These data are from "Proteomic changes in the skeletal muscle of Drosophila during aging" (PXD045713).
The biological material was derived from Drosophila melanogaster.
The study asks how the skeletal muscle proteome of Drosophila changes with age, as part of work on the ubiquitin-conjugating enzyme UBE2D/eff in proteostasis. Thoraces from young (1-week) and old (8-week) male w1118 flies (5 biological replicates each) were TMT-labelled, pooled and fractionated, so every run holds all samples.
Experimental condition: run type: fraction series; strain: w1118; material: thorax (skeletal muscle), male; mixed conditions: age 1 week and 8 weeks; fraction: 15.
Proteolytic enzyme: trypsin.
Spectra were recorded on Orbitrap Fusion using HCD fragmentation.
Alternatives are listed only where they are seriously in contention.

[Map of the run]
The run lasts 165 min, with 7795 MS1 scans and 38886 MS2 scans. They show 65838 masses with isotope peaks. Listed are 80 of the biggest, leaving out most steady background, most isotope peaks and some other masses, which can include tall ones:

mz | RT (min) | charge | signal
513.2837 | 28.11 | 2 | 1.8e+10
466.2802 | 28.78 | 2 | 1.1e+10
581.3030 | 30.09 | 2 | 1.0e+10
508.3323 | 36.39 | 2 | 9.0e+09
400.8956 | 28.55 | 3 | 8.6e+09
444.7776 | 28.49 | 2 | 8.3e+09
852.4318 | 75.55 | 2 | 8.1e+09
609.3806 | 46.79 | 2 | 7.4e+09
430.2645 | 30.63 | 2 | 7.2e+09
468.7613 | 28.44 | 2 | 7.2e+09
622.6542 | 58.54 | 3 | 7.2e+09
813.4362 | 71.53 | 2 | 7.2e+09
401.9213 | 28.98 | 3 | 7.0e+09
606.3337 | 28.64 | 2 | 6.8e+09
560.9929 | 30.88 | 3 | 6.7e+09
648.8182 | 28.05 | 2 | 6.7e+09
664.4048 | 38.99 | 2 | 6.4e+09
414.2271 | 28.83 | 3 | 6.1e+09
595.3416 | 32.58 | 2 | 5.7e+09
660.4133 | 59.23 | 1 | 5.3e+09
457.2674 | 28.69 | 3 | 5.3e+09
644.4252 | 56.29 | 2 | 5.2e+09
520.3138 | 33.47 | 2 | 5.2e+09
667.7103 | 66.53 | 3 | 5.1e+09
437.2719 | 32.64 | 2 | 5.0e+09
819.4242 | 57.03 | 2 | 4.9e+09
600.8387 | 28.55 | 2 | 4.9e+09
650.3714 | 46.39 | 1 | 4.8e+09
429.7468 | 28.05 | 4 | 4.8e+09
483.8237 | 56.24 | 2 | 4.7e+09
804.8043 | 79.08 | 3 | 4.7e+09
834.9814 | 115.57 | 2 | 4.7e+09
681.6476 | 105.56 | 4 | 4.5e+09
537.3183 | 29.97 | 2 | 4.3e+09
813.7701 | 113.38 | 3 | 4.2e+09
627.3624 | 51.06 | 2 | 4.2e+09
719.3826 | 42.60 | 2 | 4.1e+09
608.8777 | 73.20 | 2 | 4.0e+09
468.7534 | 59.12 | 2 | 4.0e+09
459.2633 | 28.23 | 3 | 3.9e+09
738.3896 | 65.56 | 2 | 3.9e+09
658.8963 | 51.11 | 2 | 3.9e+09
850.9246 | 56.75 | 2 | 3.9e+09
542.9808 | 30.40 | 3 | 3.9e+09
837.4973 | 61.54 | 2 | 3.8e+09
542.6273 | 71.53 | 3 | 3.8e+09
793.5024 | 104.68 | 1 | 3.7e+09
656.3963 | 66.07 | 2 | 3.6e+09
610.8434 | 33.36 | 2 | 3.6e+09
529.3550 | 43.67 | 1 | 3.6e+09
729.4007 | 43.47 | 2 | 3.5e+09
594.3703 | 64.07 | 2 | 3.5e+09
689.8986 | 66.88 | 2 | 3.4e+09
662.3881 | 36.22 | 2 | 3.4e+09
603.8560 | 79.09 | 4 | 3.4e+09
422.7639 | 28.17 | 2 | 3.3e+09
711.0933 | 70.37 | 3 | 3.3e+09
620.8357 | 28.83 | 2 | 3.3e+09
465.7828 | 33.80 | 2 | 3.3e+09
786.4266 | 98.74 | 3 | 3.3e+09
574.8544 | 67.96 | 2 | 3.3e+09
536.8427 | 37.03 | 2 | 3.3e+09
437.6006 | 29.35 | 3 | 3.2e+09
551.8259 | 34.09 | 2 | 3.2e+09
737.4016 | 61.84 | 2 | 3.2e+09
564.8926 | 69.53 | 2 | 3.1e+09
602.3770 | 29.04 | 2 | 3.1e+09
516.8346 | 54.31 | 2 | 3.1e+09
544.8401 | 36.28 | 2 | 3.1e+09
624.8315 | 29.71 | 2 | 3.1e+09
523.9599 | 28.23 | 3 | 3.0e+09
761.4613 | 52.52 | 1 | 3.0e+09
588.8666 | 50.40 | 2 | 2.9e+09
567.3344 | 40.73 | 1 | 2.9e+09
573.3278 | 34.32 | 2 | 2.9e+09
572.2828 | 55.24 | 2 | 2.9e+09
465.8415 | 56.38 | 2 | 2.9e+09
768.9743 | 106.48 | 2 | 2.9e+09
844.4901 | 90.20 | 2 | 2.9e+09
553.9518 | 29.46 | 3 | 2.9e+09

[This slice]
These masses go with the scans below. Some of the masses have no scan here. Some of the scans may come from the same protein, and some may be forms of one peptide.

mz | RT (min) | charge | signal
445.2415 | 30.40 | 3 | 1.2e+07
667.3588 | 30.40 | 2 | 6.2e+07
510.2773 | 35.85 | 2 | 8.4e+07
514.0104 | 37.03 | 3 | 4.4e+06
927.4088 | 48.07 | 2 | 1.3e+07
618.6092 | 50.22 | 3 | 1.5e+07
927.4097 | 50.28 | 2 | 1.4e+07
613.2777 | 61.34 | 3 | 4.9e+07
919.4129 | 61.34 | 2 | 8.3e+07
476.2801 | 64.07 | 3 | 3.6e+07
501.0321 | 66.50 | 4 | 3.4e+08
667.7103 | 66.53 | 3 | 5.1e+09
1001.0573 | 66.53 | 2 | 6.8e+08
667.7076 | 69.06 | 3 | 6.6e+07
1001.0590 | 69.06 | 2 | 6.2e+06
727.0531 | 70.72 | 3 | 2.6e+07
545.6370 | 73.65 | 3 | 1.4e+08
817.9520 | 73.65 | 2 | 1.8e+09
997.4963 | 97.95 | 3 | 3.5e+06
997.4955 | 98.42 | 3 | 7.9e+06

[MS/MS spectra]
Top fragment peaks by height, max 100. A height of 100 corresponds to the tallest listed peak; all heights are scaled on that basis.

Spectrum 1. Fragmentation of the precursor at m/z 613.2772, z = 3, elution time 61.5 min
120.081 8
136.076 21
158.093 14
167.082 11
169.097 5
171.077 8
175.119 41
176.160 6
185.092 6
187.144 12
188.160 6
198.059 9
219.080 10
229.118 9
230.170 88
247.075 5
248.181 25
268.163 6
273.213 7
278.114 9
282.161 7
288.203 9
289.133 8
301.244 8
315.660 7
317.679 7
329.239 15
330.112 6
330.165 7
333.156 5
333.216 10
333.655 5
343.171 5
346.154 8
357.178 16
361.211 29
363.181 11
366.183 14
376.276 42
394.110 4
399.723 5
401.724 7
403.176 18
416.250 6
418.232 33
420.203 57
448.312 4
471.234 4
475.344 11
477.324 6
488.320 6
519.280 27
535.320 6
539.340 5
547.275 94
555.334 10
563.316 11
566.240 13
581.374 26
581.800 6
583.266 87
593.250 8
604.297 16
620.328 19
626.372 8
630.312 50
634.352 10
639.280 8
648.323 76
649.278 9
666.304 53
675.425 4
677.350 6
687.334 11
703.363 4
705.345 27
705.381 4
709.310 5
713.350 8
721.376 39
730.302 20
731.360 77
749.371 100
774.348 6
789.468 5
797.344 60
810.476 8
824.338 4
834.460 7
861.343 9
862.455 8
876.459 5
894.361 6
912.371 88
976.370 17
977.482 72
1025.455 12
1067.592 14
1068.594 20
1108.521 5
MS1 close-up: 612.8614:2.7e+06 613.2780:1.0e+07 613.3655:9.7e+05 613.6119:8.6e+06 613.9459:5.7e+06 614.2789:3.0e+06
Peptide: [TMT6plex]-MGETTIDMM[Oxidation]YGGMR - secure
Protein: Probable citrate synthase, mitochondrial (Cs1, Q9W401)
Explained peaks:
- 175.119: y(1)
- 363.181: y(3)
- 420.203: y(4)
- 583.266: y(5)
- 730.302: y(6)
- 861.343: y(7)
- 976.370: y(8)
- 361.211: b(1)
- 418.232: b(2)
- 547.275: b(3)
- 648.323: b(4)
- 749.371: b(5)
- 862.455: b(6)
- 977.482: b(7)
- 1108.521: b(8)
- 158.093: y(1)-NH3
- 289.133: y(2)-NH3
- 346.154: y(3)-NH3
- 403.176: y(4)-NH3
- 566.240: y(5)-NH3
- 666.304: y(6)-CH4SO
- 797.344: y(7)-CH4SO
- 912.371: y(8)-CH4SO
- 1025.455: y(9)-CH4SO
- 630.312: b(4)-H2O
- 731.360: b(5)-H2O
- 333.216: a(1)
- 519.280: a(3)
- 620.328: a(4)
- 721.376: a(5)
- 834.460: a(6)
- 219.080: internal-DM-CO
- 229.118: internal-ID
- 247.075: internal-DM
- 278.114: internal-YGG
- 330.165: internal-TID
- 394.110: internal-DMM[Oxidation]
- 136.076: immonium Y
- 230.170: cleaved tag

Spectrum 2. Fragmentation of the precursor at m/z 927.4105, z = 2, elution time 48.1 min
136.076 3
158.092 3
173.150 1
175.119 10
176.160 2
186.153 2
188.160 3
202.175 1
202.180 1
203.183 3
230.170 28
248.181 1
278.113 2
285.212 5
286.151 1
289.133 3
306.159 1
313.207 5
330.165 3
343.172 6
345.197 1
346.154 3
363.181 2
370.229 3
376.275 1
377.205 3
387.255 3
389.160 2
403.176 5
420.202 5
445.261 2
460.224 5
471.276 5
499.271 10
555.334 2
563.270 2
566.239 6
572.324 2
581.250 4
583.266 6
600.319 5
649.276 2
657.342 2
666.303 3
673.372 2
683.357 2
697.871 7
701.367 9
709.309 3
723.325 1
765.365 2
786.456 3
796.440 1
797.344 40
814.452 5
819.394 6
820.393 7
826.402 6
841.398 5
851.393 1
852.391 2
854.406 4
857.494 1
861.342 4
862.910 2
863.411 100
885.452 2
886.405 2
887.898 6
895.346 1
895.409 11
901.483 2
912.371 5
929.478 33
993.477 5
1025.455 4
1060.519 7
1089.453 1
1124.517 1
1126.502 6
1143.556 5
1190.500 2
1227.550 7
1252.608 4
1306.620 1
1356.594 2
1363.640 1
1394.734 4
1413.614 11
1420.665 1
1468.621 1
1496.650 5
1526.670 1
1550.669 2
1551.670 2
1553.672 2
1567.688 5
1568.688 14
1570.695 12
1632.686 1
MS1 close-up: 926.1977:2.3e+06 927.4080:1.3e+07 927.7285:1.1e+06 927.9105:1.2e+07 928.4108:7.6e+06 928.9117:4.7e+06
Relative to scan 1, the neutral mass is about 16.00 Da heavier. Recurring here: that scan's y(1), y(3), y(4), y(5) and y(7). Moved by the same mass: that scan's b(1) to 377.205, b(3) to 563.270, b(5) to 765.365, b(7) to 993.477, b(8) to 1124.517.
Peptide: [TMT6plex]-M[Oxidation]GETTIDMM[Oxidation]YGGMR - favoured; [TMT6plex]-M[Oxidation]GETTIDM[Oxidation]MYGGMR - outside chance
Protein: Probable citrate synthase, mitochondrial (Cs1, Q9W401)
Explained peaks, taking the likeliest candidate:
- 175.119: y(1)
- 306.159: y(2)
- 363.181: y(3)
- 420.202: y(4)
- 583.266: y(5)
- 861.342: y(7)
- 1089.453: y(9)
- 1190.500: y(10)
- 377.205: b(1)
- 563.270: b(3)
- 765.365: b(5)
- 993.477: b(7)
- 1124.517: b(8)
- 158.092: y(1)-NH3
- 289.133: y(2)-NH3
- 346.154: y(3)-NH3
- 403.176: y(4)-NH3
- 566.239: y(5)-NH3
- 666.303: y(6)-CH4SO
- 797.344: y(7)-CH4SO
- 912.371: y(8)-CH4SO
- 1025.455: y(9)-CH4SO
- 1126.502: y(10)-CH4SO
- 1227.550: y(11)-CH4SO
- 1356.594: y(12)-CH4SO
- 1413.614: y(13)-CH4SO
- 370.229: b(2)-CH4SO
- 499.271: b(3)-CH4SO
- 600.319: b(4)-CH4SO
- 701.367: b(5)-CH4SO
- 814.452: b(6)-CH4SO
- 929.478: b(7)-CH4SO
- 1060.519: b(8)-CH4SO
- 895.409: p-CH4SO^2
- 136.076: immonium Y
- 230.170: cleaved tag

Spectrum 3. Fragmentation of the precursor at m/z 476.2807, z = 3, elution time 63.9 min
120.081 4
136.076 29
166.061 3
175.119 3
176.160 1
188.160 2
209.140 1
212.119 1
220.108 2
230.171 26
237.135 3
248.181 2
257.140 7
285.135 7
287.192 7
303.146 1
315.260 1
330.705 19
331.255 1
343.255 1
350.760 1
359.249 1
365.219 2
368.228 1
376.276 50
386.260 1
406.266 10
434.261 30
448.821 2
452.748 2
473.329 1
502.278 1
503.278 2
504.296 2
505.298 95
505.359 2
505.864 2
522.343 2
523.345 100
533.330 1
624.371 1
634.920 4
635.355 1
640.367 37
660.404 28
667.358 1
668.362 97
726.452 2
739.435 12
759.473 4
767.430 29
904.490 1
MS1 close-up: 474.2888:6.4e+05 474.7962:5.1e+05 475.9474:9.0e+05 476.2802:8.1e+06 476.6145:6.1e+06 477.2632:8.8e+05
Peptide: [TMT6plex]-GFAYVHFK[TMT6plex] - secure
Protein: Eukaryotic translation initiation factor 3 subunit G-1 (eIF3g1, Q9W4X7) (or a close relative)
Explained peaks:
- 376.276: y(1)
- 523.345: y(2)
- 660.404: y(3)
- 330.705: y(3)^2
- 759.473: y(4)
- 287.192: b(1)
- 434.261: b(2)
- 505.298: b(3)
- 668.362: b(4)
- 767.430: b(5)
- 904.490: b(6)
- 452.748: b(6)^2
- 359.249: y(1)-NH3
- 406.266: a(2)
- 640.367: a(4)
- 739.435: a(5)
- 209.140: internal-VH-CO
- 237.135: internal-VH
- 257.140: internal-HF-CO
- 285.135: internal-HF
- 120.081: immonium F
- 136.076: immonium Y
- 230.171: cleaved tag

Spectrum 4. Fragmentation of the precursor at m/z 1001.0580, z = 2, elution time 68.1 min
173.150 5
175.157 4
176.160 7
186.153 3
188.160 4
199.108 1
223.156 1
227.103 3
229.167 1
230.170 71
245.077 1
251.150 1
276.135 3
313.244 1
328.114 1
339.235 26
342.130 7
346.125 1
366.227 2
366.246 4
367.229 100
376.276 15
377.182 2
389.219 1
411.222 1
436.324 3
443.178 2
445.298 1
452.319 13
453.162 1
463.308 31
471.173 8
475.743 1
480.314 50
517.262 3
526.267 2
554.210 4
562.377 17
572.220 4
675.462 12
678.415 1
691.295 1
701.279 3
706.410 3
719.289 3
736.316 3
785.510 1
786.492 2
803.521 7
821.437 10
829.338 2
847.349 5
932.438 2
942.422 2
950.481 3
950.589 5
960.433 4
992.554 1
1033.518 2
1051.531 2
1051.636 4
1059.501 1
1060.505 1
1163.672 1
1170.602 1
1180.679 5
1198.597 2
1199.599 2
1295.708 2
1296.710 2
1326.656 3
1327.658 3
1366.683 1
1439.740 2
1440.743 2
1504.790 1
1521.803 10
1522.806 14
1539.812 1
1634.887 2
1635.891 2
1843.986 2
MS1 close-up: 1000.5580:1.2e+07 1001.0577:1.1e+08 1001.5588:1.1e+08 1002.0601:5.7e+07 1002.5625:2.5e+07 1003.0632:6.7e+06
Peptide: [TMT6plex]-HLPEDETFQLVSK[TMT6plex] - secure
Protein: Probable citrate synthase, mitochondrial (Cs1, Q9W401)
Explained peaks:
- 376.276: y(1)
- 463.308: y(2)
- 562.377: y(3)
- 675.462: y(4)
- 803.521: y(5)
- 950.589: y(6)
- 1051.636: y(7)
- 1180.679: y(8)
- 1295.708: y(9)
- 1521.803: y(11)
- 1634.887: y(12)
- 367.229: b(1)
- 480.314: b(2)
- 706.410: b(4)
- 821.437: b(5)
- 950.481: b(6)
- 475.743: b(6)^2
- 1051.531: b(7)
- 526.267: b(7)^2
- 1198.597: b(8)
- 1326.656: b(9)
- 1439.740: b(10)
- 445.298: y(2)-H2O
- 785.510: y(5)-H2O
- 786.492: y(5)-NH3
- 1033.518: b(7)-H2O
- 517.262: b(7)-H2O^2
- 339.235: a(1)
- 452.319: a(2)
- 678.415: a(4)
- 1170.602: a(8)
- 992.554: p-NH3^2
- 199.108: internal-PE-CO
- 227.103: internal-PE
- 245.077: internal-ED
- 276.135: internal-FQ
- 328.114: internal-DET-H2O
- 342.130: internal-PED
- 346.125: internal-DET
- 377.182: internal-TFQ
- 389.219: internal-FQL
- 471.173: internal-PEDE
- 572.220: internal-PEDET
- 719.289: internal-PEDETF
- 230.170: cleaved tag
- 1199.599: b(8)+i
- 1296.710: y(9)+i
- 1327.658: b(9)+i
- 1440.743: b(10)+i
- 1522.806: y(11)+i
- 1635.891: y(12)+i

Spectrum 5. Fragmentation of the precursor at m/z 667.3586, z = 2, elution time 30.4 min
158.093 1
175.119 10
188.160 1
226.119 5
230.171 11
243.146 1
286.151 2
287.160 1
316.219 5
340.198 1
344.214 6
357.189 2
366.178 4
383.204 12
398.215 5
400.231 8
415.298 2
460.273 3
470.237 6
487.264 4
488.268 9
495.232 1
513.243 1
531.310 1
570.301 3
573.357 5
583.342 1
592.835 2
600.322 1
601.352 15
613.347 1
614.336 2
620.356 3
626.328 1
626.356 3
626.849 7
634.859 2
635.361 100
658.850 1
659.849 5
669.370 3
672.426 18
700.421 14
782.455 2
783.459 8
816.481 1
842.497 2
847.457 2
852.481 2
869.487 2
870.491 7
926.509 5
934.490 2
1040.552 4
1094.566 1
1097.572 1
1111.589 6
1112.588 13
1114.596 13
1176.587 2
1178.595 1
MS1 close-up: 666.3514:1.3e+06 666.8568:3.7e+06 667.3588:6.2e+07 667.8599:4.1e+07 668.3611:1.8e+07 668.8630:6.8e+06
Peptide: [TMT6plex]-NGSLVM[Oxidation]SPQR - secure
Protein: UTP--glucose-1-phosphate uridylyltransferase (Ugp, Q9VSW1)
Explained peaks:
- 175.119: y(1)
- 400.231: y(3)
- 487.264: y(4)
- 344.214: b(1)
- 488.268: b(3)
- 601.352: b(4)
- 700.421: b(5)
- 847.457: b(6)
- 934.490: b(7)
- 158.093: y(1)-NH3
- 286.151: y(2)-NH3
- 383.204: y(3)-NH3
- 470.237: y(4)-NH3
- 570.301: y(5)-CH4SO
- 669.370: y(6)-CH4SO
- 782.455: y(7)-CH4SO
- 869.487: y(8)-CH4SO
- 926.509: y(9)-CH4SO
- 583.342: b(4)-H2O
- 783.459: b(6)-CH4SO
- 870.491: b(7)-CH4SO
- 316.219: a(1)
- 460.273: a(3)
- 573.357: a(4)
- 672.426: a(5)
- 635.361: p-CH4SO^2
- 658.850: p-NH3^2
- 230.171: cleaved tag

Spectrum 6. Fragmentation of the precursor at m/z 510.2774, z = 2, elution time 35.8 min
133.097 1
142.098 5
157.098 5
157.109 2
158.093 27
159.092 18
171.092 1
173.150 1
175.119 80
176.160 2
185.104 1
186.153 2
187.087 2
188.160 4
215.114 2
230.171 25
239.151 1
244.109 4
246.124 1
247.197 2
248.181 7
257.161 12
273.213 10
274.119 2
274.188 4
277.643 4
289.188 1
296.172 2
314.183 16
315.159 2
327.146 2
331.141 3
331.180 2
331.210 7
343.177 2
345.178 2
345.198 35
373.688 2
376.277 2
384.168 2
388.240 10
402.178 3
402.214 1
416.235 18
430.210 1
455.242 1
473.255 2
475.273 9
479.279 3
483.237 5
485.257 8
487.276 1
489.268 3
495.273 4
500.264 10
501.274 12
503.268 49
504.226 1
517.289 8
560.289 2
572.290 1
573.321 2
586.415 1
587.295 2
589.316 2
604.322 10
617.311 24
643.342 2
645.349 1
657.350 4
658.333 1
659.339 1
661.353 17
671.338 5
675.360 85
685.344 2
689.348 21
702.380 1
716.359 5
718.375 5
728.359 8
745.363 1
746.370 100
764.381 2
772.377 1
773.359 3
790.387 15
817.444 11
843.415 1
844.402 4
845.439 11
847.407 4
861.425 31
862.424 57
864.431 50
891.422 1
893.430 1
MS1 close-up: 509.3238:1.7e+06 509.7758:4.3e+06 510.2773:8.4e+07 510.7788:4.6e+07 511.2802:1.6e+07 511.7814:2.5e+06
Peptide: [TMT6plex]-DASWGVR - secure
Protein: UPF0585 protein CG18661 (CG18661, Q9VLF6)
Explained peaks:
- 175.119: y(1)
- 274.188: y(2)
- 331.210: y(3)
- 517.289: y(4)
- 604.322: y(5)
- 675.360: y(6)
- 345.198: b(1)
- 416.235: b(2)
- 503.268: b(3)
- 689.348: b(4)
- 746.370: b(5)
- 845.439: b(6)
- 157.109: y(1)-H2O
- 158.093: y(1)-NH3
- 257.161: y(2)-NH3
- 314.183: y(3)-NH3
- 500.264: y(4)-NH3
- 587.295: y(5)-NH3
- 657.350: y(6)-H2O
- 658.333: y(6)-NH3
- 485.257: b(3)-H2O
- 671.338: b(4)-H2O
- 728.359: b(5)-H2O
- 388.240: a(2)
- 475.273: a(3)
- 661.353: a(4)
- 718.375: a(5)
- 817.444: a(6)
- 501.274: p-H2O^2
- 157.098: internal-GV
- 244.109: internal-WG
- 246.124: internal-SW-CO
- 274.119: internal-SW
- 331.141: internal-SWG
- 343.177: internal-WGV
- 402.178: internal-ASWG
- 430.210: internal-SWGV
- 159.092: immonium W
- 230.171: cleaved tag

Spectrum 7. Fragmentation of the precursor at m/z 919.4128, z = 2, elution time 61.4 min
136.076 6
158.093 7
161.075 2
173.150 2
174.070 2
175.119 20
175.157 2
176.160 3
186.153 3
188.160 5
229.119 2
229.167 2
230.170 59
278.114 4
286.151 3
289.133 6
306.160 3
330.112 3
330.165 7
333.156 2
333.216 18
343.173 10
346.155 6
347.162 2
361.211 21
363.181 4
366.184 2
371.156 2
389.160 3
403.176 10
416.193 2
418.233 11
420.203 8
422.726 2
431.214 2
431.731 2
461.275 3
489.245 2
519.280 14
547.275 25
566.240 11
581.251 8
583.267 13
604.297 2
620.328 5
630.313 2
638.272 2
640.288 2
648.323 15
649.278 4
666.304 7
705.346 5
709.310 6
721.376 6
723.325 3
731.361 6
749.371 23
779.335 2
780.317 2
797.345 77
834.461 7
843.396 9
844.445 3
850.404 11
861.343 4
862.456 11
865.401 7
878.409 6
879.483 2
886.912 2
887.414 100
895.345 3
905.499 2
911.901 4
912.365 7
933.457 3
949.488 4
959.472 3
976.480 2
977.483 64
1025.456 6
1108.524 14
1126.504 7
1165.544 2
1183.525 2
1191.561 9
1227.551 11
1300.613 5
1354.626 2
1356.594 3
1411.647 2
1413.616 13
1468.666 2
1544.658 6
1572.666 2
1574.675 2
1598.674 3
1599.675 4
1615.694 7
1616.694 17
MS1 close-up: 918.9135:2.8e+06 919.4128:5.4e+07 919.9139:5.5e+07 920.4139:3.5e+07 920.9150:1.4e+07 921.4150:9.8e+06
The same neutral mass as scan 1, at another charge and at about the same time. The peaks in common include scan 1's b(6), b(7), b(8), y(1), y(3), y(4), y(5) and y(7).
Peptide: [TMT6plex]-MGETTIDMM[Oxidation]YGGMR - probable; [TMT6plex]-MGETTIDM[Oxidation]MYGGMR - outside chance
Protein: Probable citrate synthase, mitochondrial (Cs1, Q9W401)
Explained peaks, taking the likeliest candidate:
- 175.119: y(1)
- 306.160: y(2)
- 363.181: y(3)
- 420.203: y(4)
- 583.267: y(5)
- 861.343: y(7)
- 361.211: b(1)
- 418.233: b(2)
- 547.275: b(3)
- 648.323: b(4)
- 749.371: b(5)
- 862.456: b(6)
- 977.483: b(7)
- 1108.524: b(8)
- 158.093: y(1)-NH3
- 289.133: y(2)-NH3
- 346.155: y(3)-NH3
- 403.176: y(4)-NH3
- 566.240: y(5)-NH3
- 666.304: y(6)-CH4SO
- 797.345: y(7)-CH4SO
- 1025.456: y(9)-CH4SO
- 1126.504: y(10)-CH4SO
- 1227.551: y(11)-CH4SO
- 1356.594: y(12)-CH4SO
- 1413.616: y(13)-CH4SO
- 630.313: b(4)-H2O
- 731.361: b(5)-H2O
- 844.445: b(6)-H2O
- 959.472: b(7)-H2O
- 1191.561: b(9)-CH4SO
- 1354.626: b(10)-CH4SO
- 1411.647: b(11)-CH4SO
- 1468.666: b(12)-CH4SO
- 333.216: a(1)
- 519.280: a(3)
- 620.328: a(4)
- 721.376: a(5)
- 834.461: a(6)
- 949.488: a(7)
- 887.414: p-CH4SO^2
- 278.114: internal-YGG
- 330.165: internal-TID
- 431.214: internal-TTID
- 136.076: immonium Y
- 230.170: cleaved tag

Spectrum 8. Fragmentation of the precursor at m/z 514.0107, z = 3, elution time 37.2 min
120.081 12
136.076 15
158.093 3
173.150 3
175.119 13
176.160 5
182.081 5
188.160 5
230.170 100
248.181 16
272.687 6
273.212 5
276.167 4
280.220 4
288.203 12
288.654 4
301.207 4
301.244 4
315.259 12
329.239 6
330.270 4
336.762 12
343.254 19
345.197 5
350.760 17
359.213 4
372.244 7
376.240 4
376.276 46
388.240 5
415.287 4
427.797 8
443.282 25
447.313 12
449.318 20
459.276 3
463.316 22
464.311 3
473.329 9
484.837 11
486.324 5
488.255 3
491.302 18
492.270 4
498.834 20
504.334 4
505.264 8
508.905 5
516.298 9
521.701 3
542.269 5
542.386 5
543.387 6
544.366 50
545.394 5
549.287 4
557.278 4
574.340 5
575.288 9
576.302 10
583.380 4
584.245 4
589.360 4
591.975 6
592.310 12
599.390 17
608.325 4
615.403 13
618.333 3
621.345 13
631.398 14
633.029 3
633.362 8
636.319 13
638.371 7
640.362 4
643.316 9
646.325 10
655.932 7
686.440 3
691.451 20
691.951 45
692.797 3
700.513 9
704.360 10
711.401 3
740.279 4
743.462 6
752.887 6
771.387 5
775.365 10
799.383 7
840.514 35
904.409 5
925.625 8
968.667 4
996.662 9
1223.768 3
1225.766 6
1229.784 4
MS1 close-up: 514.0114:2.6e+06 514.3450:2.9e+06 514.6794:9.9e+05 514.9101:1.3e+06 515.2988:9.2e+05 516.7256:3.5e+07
Peptide: [TMT6plex]-IK[TMT6plex]PGAAPAK[TMT6plex] - secure
Protein: Dihydrolipoyllysine-residue succinyltransferase component of 2-oxoglutarate dehydrogenase complex, mitochondrial (Dlst, Q9VGQ1)
Explained peaks:
- 376.276: y(1)
- 447.313: y(2)
- 544.366: y(3)
- 272.687: y(3)^2
- 615.403: y(4)
- 686.440: y(5)
- 743.462: y(6)
- 840.514: y(7)
- 599.390: y(8)^2
- 343.254: b(1)
- 700.513: b(2)
- 350.760: b(2)^2
- 427.797: b(4)^2
- 925.625: b(5)
- 463.316: b(5)^2
- 996.662: b(6)
- 498.834: b(6)^2
- 315.259: a(1)
- 968.667: a(6)
- 583.380: internal-K[TMT6plex]PGA
- 230.170: cleaved tag

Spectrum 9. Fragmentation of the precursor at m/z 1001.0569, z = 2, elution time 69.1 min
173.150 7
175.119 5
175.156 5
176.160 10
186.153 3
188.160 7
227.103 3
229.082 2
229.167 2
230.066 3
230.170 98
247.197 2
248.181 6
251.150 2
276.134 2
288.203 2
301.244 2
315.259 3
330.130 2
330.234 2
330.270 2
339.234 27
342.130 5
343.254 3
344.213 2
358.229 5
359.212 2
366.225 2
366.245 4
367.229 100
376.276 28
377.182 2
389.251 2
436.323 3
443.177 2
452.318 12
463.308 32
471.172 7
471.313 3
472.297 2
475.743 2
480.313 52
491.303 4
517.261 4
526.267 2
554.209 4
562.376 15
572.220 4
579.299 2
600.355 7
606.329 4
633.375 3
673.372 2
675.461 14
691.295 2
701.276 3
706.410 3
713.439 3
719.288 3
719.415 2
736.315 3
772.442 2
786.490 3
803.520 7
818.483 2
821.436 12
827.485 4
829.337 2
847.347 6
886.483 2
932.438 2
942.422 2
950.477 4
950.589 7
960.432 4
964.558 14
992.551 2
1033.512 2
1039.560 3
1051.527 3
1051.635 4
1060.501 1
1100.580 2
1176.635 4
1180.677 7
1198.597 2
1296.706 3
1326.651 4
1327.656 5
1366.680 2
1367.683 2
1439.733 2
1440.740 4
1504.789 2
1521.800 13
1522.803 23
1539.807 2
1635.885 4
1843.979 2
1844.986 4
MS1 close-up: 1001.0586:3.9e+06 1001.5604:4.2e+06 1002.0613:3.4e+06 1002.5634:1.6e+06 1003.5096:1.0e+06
Same precursor as scan 4. Shared peaks include scan 4's y(2), y(3), y(4), y(5), y(6), y(7), y(8) and y(11).
Peptide: [TMT6plex]-HLPEDETFQLVSK[TMT6plex] - secure
Protein: Probable citrate synthase, mitochondrial (Cs1, Q9W401)
Explained peaks:
- 376.276: y(1)
- 463.308: y(2)
- 562.376: y(3)
- 675.461: y(4)
- 803.520: y(5)
- 950.589: y(6)
- 1051.635: y(7)
- 1180.677: y(8)
- 1521.800: y(11)
- 367.229: b(1)
- 480.313: b(2)
- 706.410: b(4)
- 821.436: b(5)
- 950.477: b(6)
- 475.743: b(6)^2
- 1051.527: b(7)
- 526.267: b(7)^2
- 1198.597: b(8)
- 1326.651: b(9)
- 1439.733: b(10)
- 786.490: y(5)-NH3
- 1033.512: b(7)-H2O
- 517.261: b(7)-H2O^2
- 339.234: a(1)
- 452.318: a(2)
- 992.551: p-NH3^2
- 227.103: internal-PE
- 276.134: internal-FQ
- 342.130: internal-PED
- 377.182: internal-TFQ
- 471.172: internal-PEDE
- 572.220: internal-PEDET
- 719.288: internal-PEDETF
- 230.170: cleaved tag
- 1327.656: b(9)+i
- 1522.803: y(11)+i

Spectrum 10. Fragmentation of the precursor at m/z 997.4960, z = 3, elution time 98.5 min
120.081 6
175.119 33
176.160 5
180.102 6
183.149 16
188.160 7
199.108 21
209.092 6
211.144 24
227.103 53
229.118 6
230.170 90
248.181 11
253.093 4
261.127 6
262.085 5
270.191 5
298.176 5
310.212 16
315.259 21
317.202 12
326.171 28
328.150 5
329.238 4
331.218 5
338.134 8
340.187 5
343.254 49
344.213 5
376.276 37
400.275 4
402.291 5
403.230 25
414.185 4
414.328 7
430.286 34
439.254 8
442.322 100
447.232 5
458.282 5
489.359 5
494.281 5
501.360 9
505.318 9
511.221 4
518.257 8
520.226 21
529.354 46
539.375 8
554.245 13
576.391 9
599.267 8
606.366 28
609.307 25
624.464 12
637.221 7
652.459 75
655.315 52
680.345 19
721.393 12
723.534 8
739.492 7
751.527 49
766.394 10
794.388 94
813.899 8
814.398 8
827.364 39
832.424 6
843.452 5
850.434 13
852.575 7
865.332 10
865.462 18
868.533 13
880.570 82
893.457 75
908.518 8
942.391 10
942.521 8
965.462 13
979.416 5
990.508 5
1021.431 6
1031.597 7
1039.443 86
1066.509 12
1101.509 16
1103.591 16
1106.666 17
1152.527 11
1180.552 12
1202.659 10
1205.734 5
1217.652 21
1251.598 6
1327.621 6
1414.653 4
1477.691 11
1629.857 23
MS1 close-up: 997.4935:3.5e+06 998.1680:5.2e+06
Peptide: [TMT6plex]-TYDANVPLVLM[Oxidation]NSFNTDEDTEK[TMT6plex] - secure
Protein: UTP--glucose-1-phosphate uridylyltransferase (Ugp, Q9VSW1)
Explained peaks:
- 376.276: y(1)
- 505.318: y(2)
- 606.366: y(3)
- 721.393: y(4)
- 850.434: y(5)
- 965.462: y(6)
- 1066.509: y(7)
- 1180.552: y(8)
- 1327.621: y(9)
- 1414.653: y(10)
- 331.218: b(1)
- 494.281: b(2)
- 609.307: b(3)
- 680.345: b(4)
- 794.388: b(5)
- 893.457: b(6)
- 990.508: b(7)
- 1103.591: b(8)
- 1202.659: b(9)
- 832.424: y(5)-H2O
- 655.315: y(9)-H2O^2
- 766.394: a(5)
- 865.462: a(6)
- 310.212: internal-VPL
- 120.081: immonium F
- 230.170: cleaved tag

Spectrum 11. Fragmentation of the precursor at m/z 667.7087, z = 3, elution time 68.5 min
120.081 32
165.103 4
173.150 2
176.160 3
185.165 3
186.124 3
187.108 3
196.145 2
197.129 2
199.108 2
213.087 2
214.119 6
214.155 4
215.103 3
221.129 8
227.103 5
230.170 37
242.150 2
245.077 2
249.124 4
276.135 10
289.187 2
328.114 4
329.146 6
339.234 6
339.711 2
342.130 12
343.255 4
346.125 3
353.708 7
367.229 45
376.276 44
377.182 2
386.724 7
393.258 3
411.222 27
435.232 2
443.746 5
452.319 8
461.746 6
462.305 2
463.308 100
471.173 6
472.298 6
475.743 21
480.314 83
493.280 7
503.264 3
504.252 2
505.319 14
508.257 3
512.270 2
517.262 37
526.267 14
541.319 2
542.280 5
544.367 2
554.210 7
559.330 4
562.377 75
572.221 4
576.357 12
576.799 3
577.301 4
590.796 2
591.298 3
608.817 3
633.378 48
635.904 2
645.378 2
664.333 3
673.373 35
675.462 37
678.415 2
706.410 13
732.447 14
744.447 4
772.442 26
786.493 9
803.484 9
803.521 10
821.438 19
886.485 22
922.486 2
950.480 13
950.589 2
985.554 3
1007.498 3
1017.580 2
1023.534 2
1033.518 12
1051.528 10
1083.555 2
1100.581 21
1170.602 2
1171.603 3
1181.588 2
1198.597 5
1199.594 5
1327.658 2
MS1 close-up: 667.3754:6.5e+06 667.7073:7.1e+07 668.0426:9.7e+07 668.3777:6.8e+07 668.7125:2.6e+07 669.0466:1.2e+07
Same neutral mass as scan 4, in a different charge state and at about the same time. The peaks in common include that scan's b(7)^2, b(8), y(1), y(2), y(3), y(4), y(5) and y(6).
Peptide: [TMT6plex]-HLPEDETFQLVSK[TMT6plex] - secure
Protein: Probable citrate synthase, mitochondrial (Cs1, Q9W401)
Explained peaks:
- 376.276: y(1)
- 463.308: y(2)
- 562.377: y(3)
- 675.462: y(4)
- 803.521: y(5)
- 950.589: y(6)
- 367.229: b(1)
- 480.314: b(2)
- 289.187: b(3)^2
- 706.410: b(4)
- 353.708: b(4)^2
- 821.438: b(5)
- 411.222: b(5)^2
- 950.480: b(6)
- 475.743: b(6)^2
- 1051.528: b(7)
- 526.267: b(7)^2
- 1198.597: b(8)
- 544.367: y(3)-H2O
- 786.493: y(5)-NH3
- 393.258: y(5)-H2O^2
- 462.305: b(2)-H2O
- 1033.518: b(7)-H2O
- 517.262: b(7)-H2O^2
- 590.796: b(8)-H2O^2
- 339.234: a(1)
- 452.319: a(2)
- 678.415: a(4)
- 922.486: a(6)
- 1023.534: a(7)
- 1170.602: a(8)
- 187.108: internal-VS
- 199.108: internal-PE-CO
- 214.155: internal-QL-CO
- 221.129: internal-TF-CO
- 227.103: internal-PE
- 242.150: internal-QL
- 245.077: internal-ED
- 249.124: internal-TF
- 276.135: internal-FQ
- 328.114: internal-DET-H2O
- 342.130: internal-PED
- 346.125: internal-DET
- 377.182: internal-TFQ
- 471.173: internal-PEDE
- 572.221: internal-PEDET
- 120.081: immonium F
- 230.170: cleaved tag
- 591.298: b(8)-H2O^2+i
- 1171.603: a(8)+i
- 1199.594: b(8)+i

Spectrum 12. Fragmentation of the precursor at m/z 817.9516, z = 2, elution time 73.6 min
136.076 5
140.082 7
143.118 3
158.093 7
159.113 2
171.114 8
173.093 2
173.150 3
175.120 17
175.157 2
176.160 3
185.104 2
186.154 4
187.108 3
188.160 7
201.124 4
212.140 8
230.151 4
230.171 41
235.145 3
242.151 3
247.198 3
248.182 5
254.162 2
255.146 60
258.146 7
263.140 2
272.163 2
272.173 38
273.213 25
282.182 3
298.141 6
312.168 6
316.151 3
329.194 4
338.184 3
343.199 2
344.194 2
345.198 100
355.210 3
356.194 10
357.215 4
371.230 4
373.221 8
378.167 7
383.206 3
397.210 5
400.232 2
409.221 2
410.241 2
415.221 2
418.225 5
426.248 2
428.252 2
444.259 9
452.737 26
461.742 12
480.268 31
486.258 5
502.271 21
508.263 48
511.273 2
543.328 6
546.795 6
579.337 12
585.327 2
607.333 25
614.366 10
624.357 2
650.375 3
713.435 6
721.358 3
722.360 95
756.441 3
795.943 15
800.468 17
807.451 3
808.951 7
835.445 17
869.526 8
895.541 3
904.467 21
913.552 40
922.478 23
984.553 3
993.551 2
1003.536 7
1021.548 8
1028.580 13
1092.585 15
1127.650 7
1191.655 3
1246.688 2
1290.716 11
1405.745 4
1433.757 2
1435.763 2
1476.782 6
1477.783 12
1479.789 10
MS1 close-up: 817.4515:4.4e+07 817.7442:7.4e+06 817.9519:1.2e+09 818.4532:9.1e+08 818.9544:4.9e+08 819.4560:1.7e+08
Peptide: [TMT6plex]-DYVDISVAVATPR - secure
Protein: Dihydrolipoyllysine-residue succinyltransferase component of 2-oxoglutarate dehydrogenase complex, mitochondrial (Dlst, Q9VGQ1)
Explained peaks:
- 175.120: y(1)
- 272.173: y(2)
- 373.221: y(3)
- 444.259: y(4)
- 543.328: y(5)
- 614.366: y(6)
- 713.435: y(7)
- 800.468: y(8)
- 913.552: y(9)
- 1028.580: y(10)
- 1127.650: y(11)
- 1290.716: y(12)
- 345.198: b(1)
- 508.263: b(2)
- 607.333: b(3)
- 722.360: b(4)
- 835.445: b(5)
- 922.478: b(6)
- 1021.548: b(7)
- 1092.585: b(8)
- 1191.655: b(9)
- 158.093: y(1)-NH3
- 254.162: y(2)-H2O
- 255.146: y(2)-NH3
- 355.210: y(3)-H2O
- 356.194: y(3)-NH3
- 426.248: y(4)-H2O
- 895.541: y(9)-H2O
- 904.467: b(6)-H2O
- 1003.536: b(7)-H2O
- 480.268: a(2)
- 579.337: a(3)
- 807.451: a(5)
- 993.551: a(7)
- 808.951: p-H2O^2
- 143.118: internal-VA-CO
- 159.113: internal-SV-CO
- 171.114: internal-VA
- 173.093: internal-AT
- 187.108: internal-SV
- 201.124: internal-IS
- 235.145: internal-YV-CO
- 242.151: internal-AVA
- 258.146: internal-SVA
- 263.140: internal-YV
- 272.163: internal-VAT
- 298.141: internal-DIS-H2O
- 316.151: internal-DIS
- 343.199: internal-AVAT
- 357.215: internal-SVAV
- 371.230: internal-ISVA
- 378.167: internal-YVD
- 415.221: internal-VDIS
- 136.076: immonium Y
- 230.171: cleaved tag

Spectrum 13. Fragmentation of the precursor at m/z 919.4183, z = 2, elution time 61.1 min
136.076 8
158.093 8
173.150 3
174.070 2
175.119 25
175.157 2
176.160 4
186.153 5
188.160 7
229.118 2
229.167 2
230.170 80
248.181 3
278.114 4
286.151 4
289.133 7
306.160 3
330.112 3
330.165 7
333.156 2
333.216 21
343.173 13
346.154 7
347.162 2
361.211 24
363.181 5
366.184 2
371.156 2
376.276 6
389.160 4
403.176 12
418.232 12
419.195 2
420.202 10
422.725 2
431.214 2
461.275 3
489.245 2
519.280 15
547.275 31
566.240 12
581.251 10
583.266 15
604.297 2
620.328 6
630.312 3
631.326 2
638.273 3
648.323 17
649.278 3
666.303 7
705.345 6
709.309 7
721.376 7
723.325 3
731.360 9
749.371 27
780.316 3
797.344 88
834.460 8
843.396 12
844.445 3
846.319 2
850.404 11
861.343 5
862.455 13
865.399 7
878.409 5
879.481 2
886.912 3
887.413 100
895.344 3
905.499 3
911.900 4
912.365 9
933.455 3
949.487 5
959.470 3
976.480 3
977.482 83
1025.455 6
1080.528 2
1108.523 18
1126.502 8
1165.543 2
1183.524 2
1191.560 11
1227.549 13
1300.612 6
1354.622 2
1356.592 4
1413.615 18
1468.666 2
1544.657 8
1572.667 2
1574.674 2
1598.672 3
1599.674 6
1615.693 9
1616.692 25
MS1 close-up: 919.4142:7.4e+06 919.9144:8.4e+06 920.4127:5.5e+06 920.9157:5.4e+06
Same precursor as scan 7 and at about the same time. Recurring here: that scan's b(7), b(8), y(1), y(2), y(3), y(4), y(5) and y(7).
Peptide: [TMT6plex]-MGETTIDMM[Oxidation]YGGMR - favoured; [TMT6plex]-MGETTIDM[Oxidation]MYGGMR - outside chance
Protein: Probable citrate synthase, mitochondrial (Cs1, Q9W401)
Explained peaks, taking the likeliest candidate:
- 175.119: y(1)
- 306.160: y(2)
- 363.181: y(3)
- 420.202: y(4)
- 583.266: y(5)
- 861.343: y(7)
- 361.211: b(1)
- 418.232: b(2)
- 547.275: b(3)
- 648.323: b(4)
- 749.371: b(5)
- 862.455: b(6)
- 977.482: b(7)
- 1108.523: b(8)
- 158.093: y(1)-NH3
- 289.133: y(2)-NH3
- 346.154: y(3)-NH3
- 403.176: y(4)-NH3
- 566.240: y(5)-NH3
- 666.303: y(6)-CH4SO
- 797.344: y(7)-CH4SO
- 912.365: y(8)-CH4SO
- 1025.455: y(9)-CH4SO
- 1126.502: y(10)-CH4SO
- 1227.549: y(11)-CH4SO
- 1356.592: y(12)-CH4SO
- 1413.615: y(13)-CH4SO
- 630.312: b(4)-H2O
- 731.360: b(5)-H2O
- 844.445: b(6)-H2O
- 959.470: b(7)-H2O
- 1191.560: b(9)-CH4SO
- 1354.622: b(10)-CH4SO
- 1468.666: b(12)-CH4SO
- 333.216: a(1)
- 519.280: a(3)
- 620.328: a(4)
- 721.376: a(5)
- 834.460: a(6)
- 949.487: a(7)
- 1080.528: a(8)
- 887.413: p-CH4SO^2
- 278.114: internal-YGG
- 330.165: internal-TID
- 431.214: internal-TTID
- 136.076: immonium Y
- 230.170: cleaved tag

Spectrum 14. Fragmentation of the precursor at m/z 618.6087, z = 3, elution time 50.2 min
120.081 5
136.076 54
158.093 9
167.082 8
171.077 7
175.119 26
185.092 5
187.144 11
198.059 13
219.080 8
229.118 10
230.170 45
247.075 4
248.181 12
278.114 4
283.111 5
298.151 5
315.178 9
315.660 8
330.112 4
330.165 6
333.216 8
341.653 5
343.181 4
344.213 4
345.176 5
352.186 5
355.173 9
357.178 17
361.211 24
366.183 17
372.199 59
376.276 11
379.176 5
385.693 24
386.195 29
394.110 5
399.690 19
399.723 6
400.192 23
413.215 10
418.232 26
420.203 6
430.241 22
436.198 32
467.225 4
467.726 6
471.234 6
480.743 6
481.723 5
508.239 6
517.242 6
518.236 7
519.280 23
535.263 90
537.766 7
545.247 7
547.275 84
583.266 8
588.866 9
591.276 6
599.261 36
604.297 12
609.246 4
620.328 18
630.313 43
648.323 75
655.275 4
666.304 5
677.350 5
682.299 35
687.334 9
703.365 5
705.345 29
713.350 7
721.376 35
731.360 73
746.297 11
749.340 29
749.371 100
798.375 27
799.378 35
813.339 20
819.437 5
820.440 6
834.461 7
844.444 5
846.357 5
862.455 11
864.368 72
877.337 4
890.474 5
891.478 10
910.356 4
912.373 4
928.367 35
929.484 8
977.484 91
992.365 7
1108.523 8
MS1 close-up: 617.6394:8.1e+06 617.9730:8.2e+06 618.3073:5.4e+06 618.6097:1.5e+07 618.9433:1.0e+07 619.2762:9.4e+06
Against scan 7, the neutral mass is about 15.99 Da heavier. Shared peaks include scan 7's b(2), b(3), b(4), b(5), b(6), b(7), b(8) and y(1). Shifted by that mass: that scan's y(3) to 379.176, y(4) to 436.198, y(5) to 599.261, y(7) to 877.337.
Peptide: [TMT6plex]-MGETTIDMM[Oxidation]YGGM[Oxidation]R - secure
Protein: Probable citrate synthase, mitochondrial (Cs1, Q9W401)
Explained peaks:
- 175.119: y(1)
- 379.176: y(3)
- 436.198: y(4)
- 599.261: y(5)
- 746.297: y(6)
- 877.337: y(7)
- 992.365: y(8)
- 361.211: b(1)
- 418.232: b(2)
- 547.275: b(3)
- 648.323: b(4)
- 749.371: b(5)
- 862.455: b(6)
- 977.484: b(7)
- 1108.523: b(8)
- 158.093: y(1)-NH3
- 315.178: y(3)-CH4SO
- 372.199: y(4)-CH4SO
- 535.263: y(5)-CH4SO
- 682.299: y(6)-CH4SO
- 813.339: y(7)-CH4SO
- 928.367: y(8)-CH4SO
- 630.313: b(4)-H2O
- 731.360: b(5)-H2O
- 844.444: b(6)-H2O
- 333.216: a(1)
- 519.280: a(3)
- 620.328: a(4)
- 721.376: a(5)
- 834.461: a(6)
- 219.080: internal-DM-CO
- 229.118: internal-ID
- 247.075: internal-DM
- 278.114: internal-YGG
- 330.165: internal-TID
- 394.110: internal-DMM[Oxidation]
- 136.076: immonium Y
- 230.170: cleaved tag

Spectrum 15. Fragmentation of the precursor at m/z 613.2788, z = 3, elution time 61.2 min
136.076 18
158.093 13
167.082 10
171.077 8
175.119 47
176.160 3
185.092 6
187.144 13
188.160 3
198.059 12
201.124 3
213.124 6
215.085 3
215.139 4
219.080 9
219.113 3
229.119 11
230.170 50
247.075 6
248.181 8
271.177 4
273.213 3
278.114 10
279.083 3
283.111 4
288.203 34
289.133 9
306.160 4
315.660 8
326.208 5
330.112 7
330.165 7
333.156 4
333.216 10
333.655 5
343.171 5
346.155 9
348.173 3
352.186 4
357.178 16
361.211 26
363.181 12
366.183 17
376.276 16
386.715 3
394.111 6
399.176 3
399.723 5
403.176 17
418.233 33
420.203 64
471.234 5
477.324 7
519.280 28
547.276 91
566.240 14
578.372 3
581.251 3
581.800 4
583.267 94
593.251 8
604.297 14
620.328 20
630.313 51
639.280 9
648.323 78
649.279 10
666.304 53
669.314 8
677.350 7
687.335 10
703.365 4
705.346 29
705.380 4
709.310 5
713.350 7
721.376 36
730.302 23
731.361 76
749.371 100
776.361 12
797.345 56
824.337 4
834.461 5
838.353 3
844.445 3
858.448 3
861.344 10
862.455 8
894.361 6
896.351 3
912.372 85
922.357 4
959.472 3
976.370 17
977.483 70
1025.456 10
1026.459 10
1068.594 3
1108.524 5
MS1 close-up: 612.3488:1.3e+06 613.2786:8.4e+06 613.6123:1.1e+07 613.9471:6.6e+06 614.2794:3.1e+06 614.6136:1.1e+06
The same neutral mass as scan 7, in a different charge state and at about the same time. Recurring here: scan 7's b(7), b(8), y(1), y(2), y(3), y(4), y(5) and y(7).
Peptide: [TMT6plex]-MGETTIDMM[Oxidation]YGGMR - secure
Protein: Probable citrate synthase, mitochondrial (Cs1, Q9W401)
Explained peaks:
- 175.119: y(1)
- 306.160: y(2)
- 363.181: y(3)
- 420.203: y(4)
- 583.267: y(5)
- 730.302: y(6)
- 861.344: y(7)
- 976.370: y(8)
- 361.211: b(1)
- 418.233: b(2)
- 547.276: b(3)
- 648.323: b(4)
- 749.371: b(5)
- 862.455: b(6)
- 977.483: b(7)
- 1108.524: b(8)
- 158.093: y(1)-NH3
- 289.133: y(2)-NH3
- 346.155: y(3)-NH3
- 403.176: y(4)-NH3
- 566.240: y(5)-NH3
- 666.304: y(6)-CH4SO
- 797.345: y(7)-CH4SO
- 912.372: y(8)-CH4SO
- 1025.456: y(9)-CH4SO
- 630.313: b(4)-H2O
- 731.361: b(5)-H2O
- 844.445: b(6)-H2O
- 959.472: b(7)-H2O
- 333.216: a(1)
- 519.280: a(3)
- 620.328: a(4)
- 721.376: a(5)
- 834.461: a(6)
- 187.144: internal-TI-CO
- 201.124: internal-ID-CO
- 215.139: internal-TI
- 219.080: internal-DM-CO
- 229.119: internal-ID
- 247.075: internal-DM
- 278.114: internal-YGG
- 279.083: internal-MM[Oxidation]
- 330.165: internal-TID
- 394.111: internal-DMM[Oxidation]
- 136.076: immonium Y
- 230.170: cleaved tag
- 1026.459: y(9)-CH4SO+i

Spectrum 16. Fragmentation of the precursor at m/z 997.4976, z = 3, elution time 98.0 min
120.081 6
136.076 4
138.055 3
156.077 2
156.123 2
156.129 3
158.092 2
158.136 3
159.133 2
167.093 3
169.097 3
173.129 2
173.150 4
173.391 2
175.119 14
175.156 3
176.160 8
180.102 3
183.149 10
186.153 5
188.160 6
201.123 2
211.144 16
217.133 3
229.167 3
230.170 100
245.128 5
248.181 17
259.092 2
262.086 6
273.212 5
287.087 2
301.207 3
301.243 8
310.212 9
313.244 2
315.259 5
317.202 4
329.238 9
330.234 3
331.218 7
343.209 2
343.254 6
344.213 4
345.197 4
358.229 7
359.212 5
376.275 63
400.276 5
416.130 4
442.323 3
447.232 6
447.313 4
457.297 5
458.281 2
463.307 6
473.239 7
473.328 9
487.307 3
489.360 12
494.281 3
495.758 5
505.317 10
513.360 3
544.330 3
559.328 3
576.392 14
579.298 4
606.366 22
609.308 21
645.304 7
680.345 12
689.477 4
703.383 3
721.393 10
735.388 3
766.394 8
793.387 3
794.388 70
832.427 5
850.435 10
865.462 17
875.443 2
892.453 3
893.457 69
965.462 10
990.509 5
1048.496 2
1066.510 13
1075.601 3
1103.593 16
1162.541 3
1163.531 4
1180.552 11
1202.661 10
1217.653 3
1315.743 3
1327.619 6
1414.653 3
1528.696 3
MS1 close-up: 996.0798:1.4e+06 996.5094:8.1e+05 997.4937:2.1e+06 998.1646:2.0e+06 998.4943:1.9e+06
Same precursor as scan 10 and at about the same time. The peaks in common include that scan's y(3), y(4), y(5), y(6), y(7), y(8), y(9) and y(10).
Peptide: [TMT6plex]-TYDANVPLVLM[Oxidation]NSFNTDEDTEK[TMT6plex] - secure
Protein: UTP--glucose-1-phosphate uridylyltransferase (Ugp, Q9VSW1)
Explained peaks:
- 376.275: y(1)
- 505.317: y(2)
- 606.366: y(3)
- 721.393: y(4)
- 850.435: y(5)
- 965.462: y(6)
- 1066.510: y(7)
- 1180.552: y(8)
- 1327.619: y(9)
- 1414.653: y(10)
- 1528.696: y(11)
- 331.218: b(1)
- 494.281: b(2)
- 609.308: b(3)
- 680.345: b(4)
- 794.388: b(5)
- 893.457: b(6)
- 990.509: b(7)
- 1103.593: b(8)
- 1202.661: b(9)
- 1315.743: b(10)
- 487.307: y(2)-H2O
- 703.383: y(4)-H2O
- 832.427: y(5)-H2O
- 1048.496: y(7)-H2O
- 1162.541: y(8)-H2O
- 1163.531: y(8)-NH3
- 875.443: b(6)-H2O
- 766.394: a(5)
- 865.462: a(6)
- 1075.601: a(8)
- 183.149: internal-PL-CO
- 211.144: internal-PL
- 262.086: internal-M[Oxidation]N
- 310.212: internal-VPL
- 120.081: immonium F
- 136.076: immonium Y
- 230.170: cleaved tag

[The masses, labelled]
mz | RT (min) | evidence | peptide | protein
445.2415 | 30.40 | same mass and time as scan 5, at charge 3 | [TMT6plex]-NGSLVM[Oxidation]SPQR | Ugp
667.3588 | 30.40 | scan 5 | [TMT6plex]-NGSLVM[Oxidation]SPQR | Ugp
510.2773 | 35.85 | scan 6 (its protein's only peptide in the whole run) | [TMT6plex]-DASWGVR | CG18661 (rests on one peptide)
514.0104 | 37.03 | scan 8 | [TMT6plex]-IK[TMT6plex]PGAAPAK[TMT6plex] | Dlst
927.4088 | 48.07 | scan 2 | [TMT6plex]-M[Oxidation]GETTIDMM[Oxidation]YGGMR (site uncertain) | Cs1
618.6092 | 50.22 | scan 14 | [TMT6plex]-MGETTIDMM[Oxidation]YGGM[Oxidation]R | Cs1
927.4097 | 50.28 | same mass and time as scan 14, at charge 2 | [TMT6plex]-MGETTIDMM[Oxidation]YGGM[Oxidation]R | Cs1
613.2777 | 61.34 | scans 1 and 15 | [TMT6plex]-MGETTIDMM[Oxidation]YGGMR | Cs1
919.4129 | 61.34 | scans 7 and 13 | [TMT6plex]-MGETTIDMM[Oxidation]YGGMR (site uncertain) | Cs1
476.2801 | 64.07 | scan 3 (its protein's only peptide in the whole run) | [TMT6plex]-GFAYVHFK[TMT6plex] | eIF3g1 (or a close relative) (rests on one peptide)
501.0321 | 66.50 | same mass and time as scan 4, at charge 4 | [TMT6plex]-HLPEDETFQLVSK[TMT6plex] | Cs1
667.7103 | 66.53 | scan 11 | [TMT6plex]-HLPEDETFQLVSK[TMT6plex] | Cs1
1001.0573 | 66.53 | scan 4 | [TMT6plex]-HLPEDETFQLVSK[TMT6plex] | Cs1
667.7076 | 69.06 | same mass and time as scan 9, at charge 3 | [TMT6plex]-HLPEDETFQLVSK[TMT6plex] | Cs1
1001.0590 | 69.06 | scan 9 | [TMT6plex]-HLPEDETFQLVSK[TMT6plex] | Cs1
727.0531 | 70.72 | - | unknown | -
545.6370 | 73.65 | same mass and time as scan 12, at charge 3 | [TMT6plex]-DYVDISVAVATPR | Dlst
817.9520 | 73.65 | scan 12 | [TMT6plex]-DYVDISVAVATPR | Dlst
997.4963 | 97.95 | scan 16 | [TMT6plex]-TYDANVPLVLM[Oxidation]NSFNTDEDTEK[TMT6plex] | Ugp
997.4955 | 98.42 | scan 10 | [TMT6plex]-TYDANVPLVLM[Oxidation]NSFNTDEDTEK[TMT6plex] | Ugp

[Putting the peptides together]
- Scans 1, 2, 4, 7, 9, 11, 13, 14 and 15: 2 peptides of Probable citrate synthase, mitochondrial (Cs1, Q9W401). These scans cover residues 61-74 and 368-380 of its 464 residues.
- Scans 5, 10 and 16: 2 peptides of UTP--glucose-1-phosphate uridylyltransferase (Ugp, Q9VSW1). These scans cover residues 163-184 and 424-433 of its 520 residues.
- Scans 8 and 12: 2 peptides of Dihydrolipoyllysine-residue succinyltransferase component of 2-oxoglutarate dehydrogenase complex, mitochondrial (Dlst, Q9VGQ1). These scans cover residues 149-157 and 328-340 of its 468 residues.